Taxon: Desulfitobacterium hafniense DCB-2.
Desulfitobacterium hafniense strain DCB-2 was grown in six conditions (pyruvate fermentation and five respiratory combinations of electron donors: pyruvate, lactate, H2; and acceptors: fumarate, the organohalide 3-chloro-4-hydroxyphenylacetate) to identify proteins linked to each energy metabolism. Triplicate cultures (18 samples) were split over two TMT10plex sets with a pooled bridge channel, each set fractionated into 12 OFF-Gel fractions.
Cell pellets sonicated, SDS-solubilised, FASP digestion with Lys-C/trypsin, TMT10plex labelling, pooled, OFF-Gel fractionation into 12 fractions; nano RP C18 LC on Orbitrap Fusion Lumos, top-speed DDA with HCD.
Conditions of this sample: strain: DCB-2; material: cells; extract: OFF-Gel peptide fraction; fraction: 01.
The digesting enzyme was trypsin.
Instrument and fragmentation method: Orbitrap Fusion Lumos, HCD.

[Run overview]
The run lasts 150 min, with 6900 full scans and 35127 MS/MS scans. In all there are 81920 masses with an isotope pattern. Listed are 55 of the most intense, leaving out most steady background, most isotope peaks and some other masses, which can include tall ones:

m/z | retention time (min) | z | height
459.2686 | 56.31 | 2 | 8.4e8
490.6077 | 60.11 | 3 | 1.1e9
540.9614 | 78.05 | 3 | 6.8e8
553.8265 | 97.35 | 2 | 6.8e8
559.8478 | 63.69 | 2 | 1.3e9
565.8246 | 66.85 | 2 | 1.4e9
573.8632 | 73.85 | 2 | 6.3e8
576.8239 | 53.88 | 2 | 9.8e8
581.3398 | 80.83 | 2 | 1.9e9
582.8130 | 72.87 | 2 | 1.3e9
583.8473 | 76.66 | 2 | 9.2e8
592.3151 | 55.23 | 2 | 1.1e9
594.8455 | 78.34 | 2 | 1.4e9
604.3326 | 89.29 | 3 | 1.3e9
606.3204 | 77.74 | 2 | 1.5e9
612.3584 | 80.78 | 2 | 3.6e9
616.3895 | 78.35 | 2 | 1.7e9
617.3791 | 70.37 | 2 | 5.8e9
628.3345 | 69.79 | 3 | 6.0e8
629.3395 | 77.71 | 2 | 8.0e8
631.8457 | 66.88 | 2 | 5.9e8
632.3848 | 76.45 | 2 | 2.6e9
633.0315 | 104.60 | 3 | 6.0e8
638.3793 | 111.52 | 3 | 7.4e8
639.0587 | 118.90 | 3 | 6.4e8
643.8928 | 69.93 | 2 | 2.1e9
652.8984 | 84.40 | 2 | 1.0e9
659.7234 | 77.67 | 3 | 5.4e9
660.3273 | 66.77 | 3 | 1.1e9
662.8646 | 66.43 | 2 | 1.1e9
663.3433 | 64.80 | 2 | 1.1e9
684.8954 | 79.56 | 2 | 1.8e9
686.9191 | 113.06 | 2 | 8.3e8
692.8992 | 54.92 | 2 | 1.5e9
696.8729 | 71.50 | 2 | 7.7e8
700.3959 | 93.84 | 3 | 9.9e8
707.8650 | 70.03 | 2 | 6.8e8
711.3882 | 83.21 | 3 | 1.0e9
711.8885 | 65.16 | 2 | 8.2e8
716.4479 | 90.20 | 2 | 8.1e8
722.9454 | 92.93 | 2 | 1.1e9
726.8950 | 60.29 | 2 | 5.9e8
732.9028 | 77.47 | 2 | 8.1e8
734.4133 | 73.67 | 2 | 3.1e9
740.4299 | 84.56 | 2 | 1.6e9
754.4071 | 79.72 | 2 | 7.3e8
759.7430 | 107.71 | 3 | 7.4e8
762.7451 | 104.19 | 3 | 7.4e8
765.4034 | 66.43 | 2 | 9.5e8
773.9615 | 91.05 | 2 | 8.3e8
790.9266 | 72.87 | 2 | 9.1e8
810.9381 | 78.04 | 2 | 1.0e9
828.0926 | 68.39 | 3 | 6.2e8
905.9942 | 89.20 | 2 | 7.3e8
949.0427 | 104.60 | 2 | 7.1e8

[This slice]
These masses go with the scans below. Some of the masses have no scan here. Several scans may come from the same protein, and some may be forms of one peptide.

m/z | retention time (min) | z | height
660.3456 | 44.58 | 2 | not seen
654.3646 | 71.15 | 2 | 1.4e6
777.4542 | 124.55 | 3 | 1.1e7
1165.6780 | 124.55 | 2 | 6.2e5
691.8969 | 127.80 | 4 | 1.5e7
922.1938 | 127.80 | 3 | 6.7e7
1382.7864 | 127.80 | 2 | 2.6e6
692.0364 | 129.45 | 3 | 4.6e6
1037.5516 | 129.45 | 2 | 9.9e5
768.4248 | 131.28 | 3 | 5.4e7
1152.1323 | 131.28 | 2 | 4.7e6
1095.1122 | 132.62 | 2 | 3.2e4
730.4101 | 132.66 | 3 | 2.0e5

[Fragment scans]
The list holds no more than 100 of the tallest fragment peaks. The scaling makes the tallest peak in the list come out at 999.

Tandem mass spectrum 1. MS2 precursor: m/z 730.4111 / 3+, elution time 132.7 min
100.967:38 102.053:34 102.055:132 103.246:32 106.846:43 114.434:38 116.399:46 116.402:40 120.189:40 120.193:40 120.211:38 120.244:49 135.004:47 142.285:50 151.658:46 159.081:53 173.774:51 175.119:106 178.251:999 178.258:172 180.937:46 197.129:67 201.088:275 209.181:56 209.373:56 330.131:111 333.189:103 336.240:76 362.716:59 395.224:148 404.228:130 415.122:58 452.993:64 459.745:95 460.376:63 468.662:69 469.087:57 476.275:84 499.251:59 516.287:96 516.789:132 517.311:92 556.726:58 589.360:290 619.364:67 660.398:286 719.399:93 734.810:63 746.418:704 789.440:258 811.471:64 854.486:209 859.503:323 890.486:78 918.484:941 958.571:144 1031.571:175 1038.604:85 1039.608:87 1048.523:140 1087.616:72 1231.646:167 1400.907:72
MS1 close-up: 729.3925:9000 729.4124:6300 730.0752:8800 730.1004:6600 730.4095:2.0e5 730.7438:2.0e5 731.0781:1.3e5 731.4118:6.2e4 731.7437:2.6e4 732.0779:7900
Ions assigned:
175.119 → y1
333.189 → y3
404.228 → y4
517.311 → y5
746.418 → y8
859.503 → y9
958.571 → y10
1087.616 → y11
476.275 → b2
589.360 → b3
660.398 → b4
789.440 → b5
918.484 → b6
1031.571 → b7
1231.646 → b9
854.486 → b6-CH4SO
1038.604 → b8-CH4SO
890.486 → a6
201.088 → int AE
330.131 → int AEE
102.055 → immonium E
1039.608 → b8-CH4SO iso1
Call: (+229.16)-M(+15.99)VLAEELAEVLGATLAGTR
Certainty: secure

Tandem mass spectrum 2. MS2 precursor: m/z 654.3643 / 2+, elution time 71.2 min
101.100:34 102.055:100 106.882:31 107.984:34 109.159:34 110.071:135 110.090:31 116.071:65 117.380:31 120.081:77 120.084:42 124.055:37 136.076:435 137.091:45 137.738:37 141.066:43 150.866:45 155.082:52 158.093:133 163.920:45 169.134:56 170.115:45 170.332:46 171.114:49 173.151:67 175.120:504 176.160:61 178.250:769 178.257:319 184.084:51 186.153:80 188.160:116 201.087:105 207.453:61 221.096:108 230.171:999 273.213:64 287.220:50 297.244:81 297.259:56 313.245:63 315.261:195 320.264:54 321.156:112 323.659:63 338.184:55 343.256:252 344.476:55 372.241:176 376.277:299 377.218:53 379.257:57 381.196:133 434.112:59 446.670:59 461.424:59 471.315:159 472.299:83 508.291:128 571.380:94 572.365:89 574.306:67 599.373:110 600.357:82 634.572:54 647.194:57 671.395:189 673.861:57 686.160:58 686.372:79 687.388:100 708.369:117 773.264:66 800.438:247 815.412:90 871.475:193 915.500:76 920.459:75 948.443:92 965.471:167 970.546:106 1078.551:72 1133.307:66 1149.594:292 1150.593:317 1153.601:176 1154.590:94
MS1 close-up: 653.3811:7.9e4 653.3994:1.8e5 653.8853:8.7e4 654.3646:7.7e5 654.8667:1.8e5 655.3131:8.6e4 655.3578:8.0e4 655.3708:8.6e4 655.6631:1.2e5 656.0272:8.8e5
Ions assigned:
175.120 → y1
338.184 → y2
508.291 → y4
708.369 → y6
965.471 → y8
343.256 → b1
471.315 → b2
600.357 → b3
671.395 → b4
800.438 → b5
871.475 → b6
970.546 → b7
158.093 → y1-NH3
321.156 → y2-NH3
948.443 → y8-NH3
315.261 → a1
572.365 → a3
102.055 → immonium E
136.076 → immonium Y
230.171 → cleaved tag
Call: (+229.16)-IQEAEAVYR
Certainty: secure

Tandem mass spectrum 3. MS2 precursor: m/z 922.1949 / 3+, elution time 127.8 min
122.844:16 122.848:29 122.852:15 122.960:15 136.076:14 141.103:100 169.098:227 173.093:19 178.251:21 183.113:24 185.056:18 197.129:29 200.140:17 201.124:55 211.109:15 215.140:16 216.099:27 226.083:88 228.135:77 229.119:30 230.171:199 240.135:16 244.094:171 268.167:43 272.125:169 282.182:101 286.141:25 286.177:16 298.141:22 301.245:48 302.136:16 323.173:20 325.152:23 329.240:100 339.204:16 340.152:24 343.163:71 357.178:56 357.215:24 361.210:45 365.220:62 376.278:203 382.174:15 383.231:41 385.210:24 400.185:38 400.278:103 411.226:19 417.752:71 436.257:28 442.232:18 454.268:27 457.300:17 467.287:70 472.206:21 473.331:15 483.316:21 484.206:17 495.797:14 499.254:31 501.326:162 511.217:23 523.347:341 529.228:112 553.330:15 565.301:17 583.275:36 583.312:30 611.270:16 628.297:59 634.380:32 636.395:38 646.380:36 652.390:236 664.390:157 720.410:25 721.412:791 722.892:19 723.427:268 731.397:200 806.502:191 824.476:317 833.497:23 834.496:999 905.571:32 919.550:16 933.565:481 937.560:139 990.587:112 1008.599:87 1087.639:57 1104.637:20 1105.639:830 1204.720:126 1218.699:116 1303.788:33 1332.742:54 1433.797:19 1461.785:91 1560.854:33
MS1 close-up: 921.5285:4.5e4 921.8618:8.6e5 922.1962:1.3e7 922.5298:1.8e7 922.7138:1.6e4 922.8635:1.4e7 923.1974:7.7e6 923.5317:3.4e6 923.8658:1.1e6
Ions assigned:
376.278 → y1
523.347 → y2
652.390 → y3
723.427 → y4
824.476 → y5
937.560 → y6
1008.599 → y7
553.330 → y8^2
1204.720 → y9
1303.788 → y10
329.240 → b1
400.278 → b2
501.326 → b3
664.390 → b4
721.412 → b5
834.496 → b6
933.565 → b7
990.587 → b8
1218.699 → b10
1332.742 → b11
1461.785 → b12
1560.854 → b13
634.380 → y3-H2O
919.550 → y6-H2O
495.797 → y7-H2O^2
1087.639 → y8-H2O
483.316 → b3-H2O
646.380 → b4-H2O
301.245 → a1
473.331 → a3
636.395 → a4
806.502 → a6
905.571 → a7
1433.797 → a12
141.103 → int PA-CO
169.098 → int PA
173.093 → int AT
197.129 → int VP
200.140 → int LN-CO
201.124 → int DL-CO
215.140 → int LT
216.099 → int NE-CO
226.083 → int NE-H2O
228.135 → int LN
229.119 → int DL
244.094 → int NE
268.167 → int VPA
272.125 → int VGD
282.182 → int PAL
286.141 → int GDL
286.177 → int ALT
302.136 → int TAE
343.163 → int DLN
357.178 → int LNE
357.215 → int ALTA
383.231 → int PALT
385.210 → int IVGD
400.185 → int GDLN
442.232 → int NEVV
454.268 → int PALTA
472.206 → int DLNE
583.312 → int PALTAE
136.076 → immonium Y
230.171 → cleaved tag
Call: (+229.16)-VATYGIVGDLNEVVPALTAEFK(+229.16)
Certainty: secure

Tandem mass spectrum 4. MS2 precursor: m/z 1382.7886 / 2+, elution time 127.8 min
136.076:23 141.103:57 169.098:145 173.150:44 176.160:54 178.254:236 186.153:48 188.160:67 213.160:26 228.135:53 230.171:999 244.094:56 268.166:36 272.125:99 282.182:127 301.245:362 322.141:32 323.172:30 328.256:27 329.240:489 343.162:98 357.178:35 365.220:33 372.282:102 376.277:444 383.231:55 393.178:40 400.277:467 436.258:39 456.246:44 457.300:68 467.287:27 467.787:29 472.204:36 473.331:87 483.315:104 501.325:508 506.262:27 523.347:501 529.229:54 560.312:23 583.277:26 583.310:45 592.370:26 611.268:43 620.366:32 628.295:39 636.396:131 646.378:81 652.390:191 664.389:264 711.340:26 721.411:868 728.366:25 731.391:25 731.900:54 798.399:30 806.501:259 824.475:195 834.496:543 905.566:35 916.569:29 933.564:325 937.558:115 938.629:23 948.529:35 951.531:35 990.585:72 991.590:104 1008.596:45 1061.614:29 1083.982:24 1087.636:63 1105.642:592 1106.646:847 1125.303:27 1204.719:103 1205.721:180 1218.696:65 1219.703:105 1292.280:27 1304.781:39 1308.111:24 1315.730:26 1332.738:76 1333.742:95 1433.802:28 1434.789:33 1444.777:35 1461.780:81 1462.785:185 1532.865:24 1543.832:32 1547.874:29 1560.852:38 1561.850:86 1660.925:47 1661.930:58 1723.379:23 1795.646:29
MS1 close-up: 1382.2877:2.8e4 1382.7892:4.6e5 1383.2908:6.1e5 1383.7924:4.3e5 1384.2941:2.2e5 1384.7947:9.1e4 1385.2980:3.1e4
Same neutral mass as scan 3, at another charge and at about the same time. The peaks in common include scan 3's b13, y1, y2, y3, y5, y6, y7 and y9.
Ions assigned:
376.277 → y1
523.347 → y2
652.390 → y3
824.475 → y5
937.558 → y6
1008.596 → y7
1105.642 → y8
1204.719 → y9
329.240 → b1
400.277 → b2
501.325 → b3
664.389 → b4
721.411 → b5
834.496 → b6
933.564 → b7
990.585 → b8
1218.696 → b10
1332.738 → b11
1461.780 → b12
1560.852 → b13
1087.636 → y8-H2O
483.315 → b3-H2O
646.378 → b4-H2O
1543.832 → b13-NH3
301.245 → a1
372.282 → a2
473.331 → a3
636.396 → a4
806.501 → a6
905.566 → a7
1532.865 → a13
141.103 → int PA-CO
169.098 → int PA
213.160 → int IV
228.135 → int LN
244.094 → int NE
268.166 → int VPA
272.125 → int VGD
282.182 → int PAL
322.141 → int TYG
343.162 → int DLN
357.178 → int LNE
383.231 → int PALT
393.178 → int ATYG
456.246 → int LNEV
472.204 → int DLNE
583.310 → int PALTAE
136.076 → immonium Y
230.171 → cleaved tag
1333.742 → b11 iso1
Call: (+229.16)-VATYGIVGDLNEVVPALTAEFK(+229.16)
Certainty: secure

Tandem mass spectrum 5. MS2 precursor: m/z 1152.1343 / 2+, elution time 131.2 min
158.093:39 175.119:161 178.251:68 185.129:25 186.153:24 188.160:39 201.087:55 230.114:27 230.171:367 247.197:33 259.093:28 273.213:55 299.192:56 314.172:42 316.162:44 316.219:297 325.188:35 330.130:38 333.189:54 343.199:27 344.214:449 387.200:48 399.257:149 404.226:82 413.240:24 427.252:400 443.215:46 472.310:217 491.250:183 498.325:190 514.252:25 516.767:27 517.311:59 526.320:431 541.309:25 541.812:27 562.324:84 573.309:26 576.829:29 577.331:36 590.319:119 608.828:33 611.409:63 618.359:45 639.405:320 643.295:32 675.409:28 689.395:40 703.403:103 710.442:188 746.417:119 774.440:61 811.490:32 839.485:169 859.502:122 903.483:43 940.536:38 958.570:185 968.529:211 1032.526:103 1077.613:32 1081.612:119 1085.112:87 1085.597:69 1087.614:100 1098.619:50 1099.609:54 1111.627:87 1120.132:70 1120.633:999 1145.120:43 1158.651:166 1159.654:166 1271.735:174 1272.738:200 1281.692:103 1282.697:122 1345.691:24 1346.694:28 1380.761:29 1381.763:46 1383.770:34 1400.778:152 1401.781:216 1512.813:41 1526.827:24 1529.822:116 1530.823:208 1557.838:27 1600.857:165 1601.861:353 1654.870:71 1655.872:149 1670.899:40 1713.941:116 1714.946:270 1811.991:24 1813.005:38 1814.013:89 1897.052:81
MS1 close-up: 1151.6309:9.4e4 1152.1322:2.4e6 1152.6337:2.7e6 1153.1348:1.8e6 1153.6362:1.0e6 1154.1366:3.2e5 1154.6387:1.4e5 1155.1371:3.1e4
Against scan 1, the neutral mass is about 114.04 Da heavier. Shared peaks include scan 1's y1, y3, y4, y5, y8, y9, y10 and y11. Shifted by that mass: that scan's b2 to 590.319 (b3 here), b3 to 703.403 (b4 here), b4 to 774.440 (b5 here), b5 to 903.483 (b6 here), b6 to 1032.526 (b7 here).
Ions assigned:
175.119 → y1
333.189 → y3
404.226 → y4
517.311 → y5
618.359 → y6
689.395 → y7
746.417 → y8
859.502 → y9
958.570 → y10
1087.614 → y11
1158.651 → y12
1271.735 → y13
1400.778 → y14
1529.822 → y15
1600.857 → y16
1713.941 → y17
1813.005 → y18
344.214 → b1
491.250 → b2
590.319 → b3
703.403 → b4
774.440 → b5
903.483 → b6
1032.526 → b7
1345.691 → b10
1557.838 → b12
158.093 → y1-NH3
316.162 → y3-NH3
387.200 → y4-NH3
427.252 → b2-CH4SO
526.320 → b3-CH4SO
639.405 → b4-CH4SO
710.442 → b5-CH4SO
839.485 → b6-CH4SO
968.529 → b7-CH4SO
1081.612 → b8-CH4SO
1281.692 → b10-CH4SO
1380.761 → b11-CH4SO
316.219 → a1
562.324 → a3
675.409 → a4
1120.132 → precursor-CH4SO^2
230.114 → int GAT
314.172 → int LAE
330.130 → int AEE
343.199 → int LGAT
413.240 → int VLAE
443.215 → int LAEE
230.171 → cleaved tag
1159.654 → y12 iso1
1272.738 → y13 iso1
1282.697 → b10-CH4SO iso1
1346.694 → b10 iso1
1381.763 → b11-CH4SO iso1
1401.781 → y14 iso1
1530.823 → y15 iso1
Call: (+229.16)-NM(+15.99)VLAEELAEVLGATLAGTR
Certainty: secure

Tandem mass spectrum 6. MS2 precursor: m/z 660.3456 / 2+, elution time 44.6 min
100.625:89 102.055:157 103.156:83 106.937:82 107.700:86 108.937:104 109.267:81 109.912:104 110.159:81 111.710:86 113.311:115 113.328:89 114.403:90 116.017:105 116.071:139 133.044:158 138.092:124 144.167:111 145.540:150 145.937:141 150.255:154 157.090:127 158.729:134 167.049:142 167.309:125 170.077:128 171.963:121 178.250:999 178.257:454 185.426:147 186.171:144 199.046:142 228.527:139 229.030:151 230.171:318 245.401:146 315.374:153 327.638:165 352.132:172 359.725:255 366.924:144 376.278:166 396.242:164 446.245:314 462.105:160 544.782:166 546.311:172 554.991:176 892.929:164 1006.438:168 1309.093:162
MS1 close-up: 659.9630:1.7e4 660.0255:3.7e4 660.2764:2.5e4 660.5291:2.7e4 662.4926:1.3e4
Ions assigned: none
Call: unidentified

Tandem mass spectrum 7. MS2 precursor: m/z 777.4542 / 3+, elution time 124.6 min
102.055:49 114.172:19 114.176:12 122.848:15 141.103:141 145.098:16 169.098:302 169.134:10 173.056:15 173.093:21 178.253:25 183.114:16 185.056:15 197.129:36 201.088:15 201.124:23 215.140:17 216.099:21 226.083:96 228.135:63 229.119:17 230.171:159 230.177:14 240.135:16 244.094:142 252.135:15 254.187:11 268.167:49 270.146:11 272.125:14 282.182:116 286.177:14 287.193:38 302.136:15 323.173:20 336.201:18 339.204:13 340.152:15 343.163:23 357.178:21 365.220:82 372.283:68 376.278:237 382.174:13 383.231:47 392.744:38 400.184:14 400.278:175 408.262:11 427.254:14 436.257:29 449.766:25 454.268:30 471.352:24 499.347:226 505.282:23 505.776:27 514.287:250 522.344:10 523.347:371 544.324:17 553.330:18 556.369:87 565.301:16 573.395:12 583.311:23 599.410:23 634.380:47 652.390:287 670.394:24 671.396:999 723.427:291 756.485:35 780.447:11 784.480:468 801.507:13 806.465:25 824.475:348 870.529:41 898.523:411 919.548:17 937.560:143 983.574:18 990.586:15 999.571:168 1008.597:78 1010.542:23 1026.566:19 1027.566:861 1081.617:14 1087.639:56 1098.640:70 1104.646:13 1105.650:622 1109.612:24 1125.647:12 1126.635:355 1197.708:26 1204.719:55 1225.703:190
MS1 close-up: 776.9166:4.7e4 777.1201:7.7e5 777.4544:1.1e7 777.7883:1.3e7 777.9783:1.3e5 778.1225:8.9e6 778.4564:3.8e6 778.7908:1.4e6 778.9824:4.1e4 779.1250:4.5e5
Against scan 4, the neutral mass is about 434.22 Da lighter. Shared peaks include that scan's y1, y2, y3, y5, y6, y7, y8 and y9. Shifted by that mass: that scan's b5 to 287.193 (b1 here), b6 to 400.278 (b2 here), b7 to 499.347 (b3 here), b8 to 556.369 (b4 here), b10 to 784.480 (b6 here).
Ions assigned:
376.278 → y1
523.347 → y2
652.390 → y3
723.427 → y4
824.475 → y5
937.560 → y6
1008.597 → y7
1105.650 → y8
553.330 → y8^2
1204.719 → y9
287.193 → b1
400.278 → b2
499.347 → b3
556.369 → b4
671.396 → b5
784.480 → b6
898.523 → b7
1027.566 → b8
1126.635 → b9
1225.703 → b10
634.380 → y3-H2O
806.465 → y5-H2O
919.548 → y6-H2O
990.586 → y7-H2O
1087.639 → y8-H2O
544.324 → y8-H2O^2
1010.542 → b8-NH3
1109.612 → b9-NH3
372.283 → a2
471.352 → a3
756.485 → a6
870.529 → a7
999.571 → a8
1098.640 → a9
1197.708 → a10
141.103 → int PA-CO
145.098 → int TA-CO
169.098 → int PA
169.134 → int VP-CO
173.056 → int GD
173.093 → int TA
197.129 → int VP
201.088 → int AE
201.124 → int DL-CO
215.140 → int LT
216.099 → int NE-CO
226.083 → int NE-H2O
228.135 → int LN
229.119 → int DL
244.094 → int NE
268.167 → int VPA
272.125 → int VGD
282.182 → int PAL
286.177 → int ALT
302.136 → int TAE
343.163 → int DLN
357.178 → int LNE
383.231 → int PALT
400.184 → int GDLN
454.268 → int PALTA
583.311 → int PALTAE
102.055 → immonium E
230.171 → cleaved tag
Call: (+229.16)-GIVGDLNEVVPALTAEFK(+229.16)
Certainty: secure

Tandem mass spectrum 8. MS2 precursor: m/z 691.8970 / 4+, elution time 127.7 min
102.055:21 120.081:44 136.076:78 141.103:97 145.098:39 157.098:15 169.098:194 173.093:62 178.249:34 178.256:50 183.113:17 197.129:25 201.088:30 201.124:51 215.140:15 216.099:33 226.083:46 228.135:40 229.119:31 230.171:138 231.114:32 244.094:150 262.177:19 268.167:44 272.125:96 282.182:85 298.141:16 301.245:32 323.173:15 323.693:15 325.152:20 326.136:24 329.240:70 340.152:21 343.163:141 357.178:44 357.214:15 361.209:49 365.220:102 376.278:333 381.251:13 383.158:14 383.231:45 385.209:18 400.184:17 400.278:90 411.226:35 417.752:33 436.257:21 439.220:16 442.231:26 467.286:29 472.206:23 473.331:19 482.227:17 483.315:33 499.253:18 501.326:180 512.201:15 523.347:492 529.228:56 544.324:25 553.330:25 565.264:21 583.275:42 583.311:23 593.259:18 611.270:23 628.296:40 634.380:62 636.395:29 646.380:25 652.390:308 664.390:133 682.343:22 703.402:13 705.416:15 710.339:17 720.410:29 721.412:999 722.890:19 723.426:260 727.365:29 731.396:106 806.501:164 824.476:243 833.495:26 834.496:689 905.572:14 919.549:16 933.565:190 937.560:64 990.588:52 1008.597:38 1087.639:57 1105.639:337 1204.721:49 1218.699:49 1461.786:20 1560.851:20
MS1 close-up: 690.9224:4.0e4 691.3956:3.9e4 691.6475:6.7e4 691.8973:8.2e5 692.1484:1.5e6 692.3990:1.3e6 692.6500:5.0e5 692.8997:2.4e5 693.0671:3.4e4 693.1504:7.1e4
Same neutral mass as scan 4, in a different charge state and at about the same time. The peaks in common include that scan's b13, y1, y2, y3, y5, y6, y7 and y9.
Ions assigned:
376.278 → y1
523.347 → y2
262.177 → y2^2
652.390 → y3
723.426 → y4
824.476 → y5
937.560 → y6
1008.597 → y7
553.330 → y8^2
1204.721 → y9
329.240 → b1
400.278 → b2
501.326 → b3
664.390 → b4
721.412 → b5
834.496 → b6
933.565 → b7
990.588 → b8
1218.699 → b10
1461.786 → b12
1560.851 → b13
634.380 → y3-H2O
705.416 → y4-H2O
919.549 → y6-H2O
1087.639 → y8-H2O
544.324 → y8-H2O^2
483.315 → b3-H2O
646.380 → b4-H2O
703.402 → b5-H2O
301.245 → a1
473.331 → a3
636.395 → a4
806.501 → a6
905.572 → a7
141.103 → int PA-CO
145.098 → int AT-CO
157.098 → int VG
169.098 → int PA
173.093 → int AT
197.129 → int VP
201.088 → int AE
201.124 → int DL-CO
215.140 → int LT
216.099 → int NE-CO
226.083 → int NE-H2O
228.135 → int LN
229.119 → int DL
244.094 → int NE
268.167 → int VPA
272.125 → int VGD
282.182 → int PAL
343.163 → int DLN
357.178 → int LNE
357.214 → int ALTA
381.251 → int VPAL
383.231 → int PALT
385.209 → int IVGD
400.184 → int GDLN
442.231 → int NEVV
472.206 → int DLNE
583.311 → int PALTAE
102.055 → immonium E
120.081 → immonium F
136.076 → immonium Y
230.171 → cleaved tag
Call: (+229.16)-VATYGIVGDLNEVVPALTAEFK(+229.16)
Certainty: secure

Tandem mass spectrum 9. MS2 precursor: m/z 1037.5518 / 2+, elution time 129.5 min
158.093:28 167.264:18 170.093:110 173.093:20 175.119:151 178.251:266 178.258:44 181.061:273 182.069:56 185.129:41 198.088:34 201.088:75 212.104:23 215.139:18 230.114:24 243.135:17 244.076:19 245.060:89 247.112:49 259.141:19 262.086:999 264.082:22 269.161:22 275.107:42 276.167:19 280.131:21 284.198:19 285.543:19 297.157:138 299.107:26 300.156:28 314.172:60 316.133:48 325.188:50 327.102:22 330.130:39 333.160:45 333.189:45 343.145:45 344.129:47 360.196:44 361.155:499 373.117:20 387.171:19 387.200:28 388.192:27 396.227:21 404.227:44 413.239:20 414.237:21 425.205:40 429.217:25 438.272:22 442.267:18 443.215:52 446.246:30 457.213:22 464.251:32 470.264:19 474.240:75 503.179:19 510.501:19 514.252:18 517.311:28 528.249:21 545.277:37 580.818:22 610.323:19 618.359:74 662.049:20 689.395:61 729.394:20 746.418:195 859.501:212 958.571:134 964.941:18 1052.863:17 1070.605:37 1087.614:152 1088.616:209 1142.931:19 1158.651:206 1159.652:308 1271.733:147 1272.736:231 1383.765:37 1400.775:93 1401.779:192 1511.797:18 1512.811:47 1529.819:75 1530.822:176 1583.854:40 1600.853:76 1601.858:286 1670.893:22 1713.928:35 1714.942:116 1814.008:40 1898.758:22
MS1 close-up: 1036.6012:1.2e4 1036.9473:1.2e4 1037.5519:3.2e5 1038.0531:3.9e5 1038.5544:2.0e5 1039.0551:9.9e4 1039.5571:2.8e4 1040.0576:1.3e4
Compared with scan 5, this peptide measures about 229.16 Da lighter. Shared peaks include scan 5's y10, y11, y12, y13, y14, y15, y16 and y17. Shifted by that mass: scan 5's b2 to 262.086, b3 to 361.155, b4 to 474.240, b5 to 545.277.
Ions assigned:
175.119 → y1
276.167 → y2
333.189 → y3
404.227 → y4
517.311 → y5
618.359 → y6
689.395 → y7
746.418 → y8
859.501 → y9
958.571 → y10
1087.614 → y11
1158.651 → y12
1271.733 → y13
1400.775 → y14
1529.819 → y15
1600.853 → y16
1713.928 → y17
262.086 → b2
361.155 → b3
474.240 → b4
545.277 → b5
158.093 → y1-NH3
259.141 → y2-NH3
387.200 → y4-NH3
729.394 → y8-NH3
198.088 → b2-CH4SO
244.076 → b2-H2O
245.060 → b2-NH3
297.157 → b3-CH4SO
343.145 → b3-H2O
344.129 → b3-NH3
457.213 → b4-NH3
528.249 → b5-NH3
610.323 → b6-CH4SO
333.160 → a3
446.246 → a4
173.093 → int AT
185.129 → int LA
201.088 → int AE
212.104 → int GAT-H2O
215.139 → int TL
230.114 → int GAT
243.135 → int EL
247.112 → int M(+15.99)V
284.198 → int VLA
300.156 → int AEV
314.172 → int LAE
330.130 → int AEE
360.196 → int M(+15.99)VL
413.239 → int VLAE
443.215 → int LAEE
Call: NM(+15.99)VLAEELAEVLGATLAGTR
Certainty: secure

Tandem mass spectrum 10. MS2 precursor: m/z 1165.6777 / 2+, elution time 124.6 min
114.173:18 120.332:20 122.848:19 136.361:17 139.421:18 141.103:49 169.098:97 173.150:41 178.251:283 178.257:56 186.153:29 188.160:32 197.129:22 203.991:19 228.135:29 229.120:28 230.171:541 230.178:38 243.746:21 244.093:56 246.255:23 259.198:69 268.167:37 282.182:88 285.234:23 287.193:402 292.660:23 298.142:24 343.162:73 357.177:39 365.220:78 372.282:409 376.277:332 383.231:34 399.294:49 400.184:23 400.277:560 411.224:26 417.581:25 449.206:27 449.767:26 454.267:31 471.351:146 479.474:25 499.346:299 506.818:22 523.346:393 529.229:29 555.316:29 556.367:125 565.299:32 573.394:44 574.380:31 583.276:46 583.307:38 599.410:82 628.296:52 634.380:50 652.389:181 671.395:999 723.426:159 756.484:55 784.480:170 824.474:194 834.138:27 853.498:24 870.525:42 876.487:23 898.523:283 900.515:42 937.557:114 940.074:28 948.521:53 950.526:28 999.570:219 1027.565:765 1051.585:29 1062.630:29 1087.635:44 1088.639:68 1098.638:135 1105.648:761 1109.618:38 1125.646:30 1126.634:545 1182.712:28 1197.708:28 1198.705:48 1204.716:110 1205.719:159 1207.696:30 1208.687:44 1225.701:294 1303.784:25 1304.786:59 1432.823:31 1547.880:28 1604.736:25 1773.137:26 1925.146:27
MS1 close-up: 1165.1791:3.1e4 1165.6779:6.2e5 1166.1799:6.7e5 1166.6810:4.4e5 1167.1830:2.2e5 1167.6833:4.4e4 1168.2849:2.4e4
The same neutral mass as scan 7, at another charge and at about the same time. Recurring here: scan 7's y1, y2, y3, y4, y5, y6, y8 and y9.
Ions assigned:
376.277 → y1
523.346 → y2
652.389 → y3
723.426 → y4
824.474 → y5
937.557 → y6
1105.648 → y8
1204.716 → y9
1303.784 → y10
1432.823 → y11
287.193 → b1
400.277 → b2
499.346 → b3
556.367 → b4
671.395 → b5
784.480 → b6
898.523 → b7
1027.565 → b8
1126.634 → b9
1225.701 → b10
634.380 → y3-H2O
1087.635 → y8-H2O
1207.696 → b10-H2O
1208.687 → b10-NH3
259.198 → a1
372.282 → a2
471.351 → a3
756.484 → a6
870.525 → a7
999.570 → a8
1098.638 → a9
1197.708 → a10
141.103 → int PA-CO
169.098 → int PA
197.129 → int VP
228.135 → int LN
229.120 → int DL
244.093 → int NE
268.167 → int VPA
282.182 → int PAL
343.162 → int DLN
357.177 → int LNE
383.231 → int PALT
400.184 → int GDLN
449.206 → int TAEF
454.267 → int PALTA
583.307 → int PALTAE
230.171 → cleaved tag
1205.719 → y9 iso1
Call: (+229.16)-GIVGDLNEVVPALTAEFK(+229.16)
Certainty: secure

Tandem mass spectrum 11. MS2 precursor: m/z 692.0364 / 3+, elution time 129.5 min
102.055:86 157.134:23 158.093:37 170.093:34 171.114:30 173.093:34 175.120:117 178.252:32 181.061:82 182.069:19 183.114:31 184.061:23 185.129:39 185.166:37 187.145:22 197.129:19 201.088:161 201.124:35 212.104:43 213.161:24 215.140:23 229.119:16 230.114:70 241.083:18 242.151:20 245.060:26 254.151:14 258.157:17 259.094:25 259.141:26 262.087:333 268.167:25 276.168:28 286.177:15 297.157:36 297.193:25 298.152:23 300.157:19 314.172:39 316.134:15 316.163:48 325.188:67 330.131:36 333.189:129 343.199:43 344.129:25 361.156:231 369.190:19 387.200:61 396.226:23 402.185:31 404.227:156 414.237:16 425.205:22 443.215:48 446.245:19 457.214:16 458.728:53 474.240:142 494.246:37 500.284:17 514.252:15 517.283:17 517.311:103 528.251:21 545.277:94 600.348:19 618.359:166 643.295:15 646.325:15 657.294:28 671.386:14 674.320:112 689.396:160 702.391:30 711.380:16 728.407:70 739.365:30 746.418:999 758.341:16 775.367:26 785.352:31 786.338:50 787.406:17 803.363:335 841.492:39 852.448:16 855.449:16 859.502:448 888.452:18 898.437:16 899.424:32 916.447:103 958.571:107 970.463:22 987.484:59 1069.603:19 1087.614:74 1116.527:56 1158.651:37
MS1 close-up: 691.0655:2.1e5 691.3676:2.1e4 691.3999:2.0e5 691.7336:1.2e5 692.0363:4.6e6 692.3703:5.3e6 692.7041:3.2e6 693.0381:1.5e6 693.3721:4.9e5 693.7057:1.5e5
Same neutral mass as scan 9, at another charge and at about the same time. The peaks in common include that scan's y5, y6, y7, y8, y9, y10, y11 and y12.
Ions assigned:
175.120 → y1
276.168 → y2
333.189 → y3
404.227 → y4
517.311 → y5
618.359 → y6
689.396 → y7
746.418 → y8
859.502 → y9
958.571 → y10
1087.614 → y11
1158.651 → y12
262.087 → b2
361.156 → b3
474.240 → b4
545.277 → b5
674.320 → b6
803.363 → b7
916.447 → b8
987.484 → b9
1116.527 → b10
158.093 → y1-NH3
258.157 → y2-H2O
259.141 → y2-NH3
316.163 → y3-NH3
387.200 → y4-NH3
500.284 → y5-NH3
600.348 → y6-H2O
671.386 → y7-H2O
728.407 → y8-H2O
841.492 → y9-H2O
1069.603 → y11-H2O
245.060 → b2-NH3
297.157 → b3-CH4SO
344.129 → b3-NH3
457.214 → b4-NH3
528.251 → b5-NH3
657.294 → b6-NH3
739.365 → b7-CH4SO
785.352 → b7-H2O
786.338 → b7-NH3
852.448 → b8-CH4SO
898.437 → b8-H2O
899.424 → b8-NH3
970.463 → b9-NH3
446.245 → a4
517.283 → a5
646.325 → a6
775.367 → a7
888.452 → a8
157.134 → int LA-CO
171.114 → int LG
173.093 → int AT
185.129 → int LA
185.166 → int VL-CO
187.145 → int TL-CO
197.129 → int TL-H2O
201.088 → int AE
201.124 → int EV-CO
212.104 → int GAT-H2O
213.161 → int VL
215.140 → int TL
229.119 → int EV
230.114 → int GAT
241.083 → int EE-H2O
242.151 → int LGA
259.094 → int EE
268.167 → int ATL-H2O
286.177 → int ATL
300.157 → int AEV
314.172 → int LAE
330.131 → int AEE
343.199 → int LGAT
443.215 → int LAEE
102.055 → immonium E
Call: NM(+15.99)VLAEELAEVLGATLAGTR
Certainty: secure

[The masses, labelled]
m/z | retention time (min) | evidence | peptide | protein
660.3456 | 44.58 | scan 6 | unknown | -
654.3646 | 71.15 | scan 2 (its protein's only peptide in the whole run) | (+229.16)-IQEAEAVYR | Major facilitator superfamily MFS_1 (B8FP09) (rests on one peptide)
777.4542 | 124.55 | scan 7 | (+229.16)-GIVGDLNEVVPALTAEFK(+229.16) | Electron transfer flavoprotein alpha/beta-subunit (B8FX80)
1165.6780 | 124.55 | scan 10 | (+229.16)-GIVGDLNEVVPALTAEFK(+229.16) | Electron transfer flavoprotein alpha/beta-subunit (B8FX80)
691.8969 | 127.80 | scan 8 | (+229.16)-VATYGIVGDLNEVVPALTAEFK(+229.16) | Electron transfer flavoprotein alpha/beta-subunit (B8FX80)
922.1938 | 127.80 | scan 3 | (+229.16)-VATYGIVGDLNEVVPALTAEFK(+229.16) | Electron transfer flavoprotein alpha/beta-subunit (B8FX80)
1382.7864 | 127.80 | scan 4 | (+229.16)-VATYGIVGDLNEVVPALTAEFK(+229.16) | Electron transfer flavoprotein alpha/beta-subunit (B8FX80)
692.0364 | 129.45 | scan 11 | NM(+15.99)VLAEELAEVLGATLAGTR | Electron transfer flavoprotein alpha/beta-subunit (B8FX80)
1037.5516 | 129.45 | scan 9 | NM(+15.99)VLAEELAEVLGATLAGTR | Electron transfer flavoprotein alpha/beta-subunit (B8FX80)
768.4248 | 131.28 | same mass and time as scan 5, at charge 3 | (+229.16)-NM(+15.99)VLAEELAEVLGATLAGTR | Electron transfer flavoprotein alpha/beta-subunit (B8FX80)
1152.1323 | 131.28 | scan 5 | (+229.16)-NM(+15.99)VLAEELAEVLGATLAGTR | Electron transfer flavoprotein alpha/beta-subunit (B8FX80)
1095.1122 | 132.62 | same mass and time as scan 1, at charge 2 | (+229.16)-M(+15.99)VLAEELAEVLGATLAGTR | Electron transfer flavoprotein alpha/beta-subunit (B8FX80)
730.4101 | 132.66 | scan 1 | (+229.16)-M(+15.99)VLAEELAEVLGATLAGTR | Electron transfer flavoprotein alpha/beta-subunit (B8FX80)

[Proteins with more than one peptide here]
- Scans 1, 3, 4, 5, 7, 8, 9, 10 and 11: 4 peptides of Electron transfer flavoprotein alpha/beta-subunit (Dhaf_2775, B8FX80). These scans cover residues 318-337 and 398-419 of its 428 residues.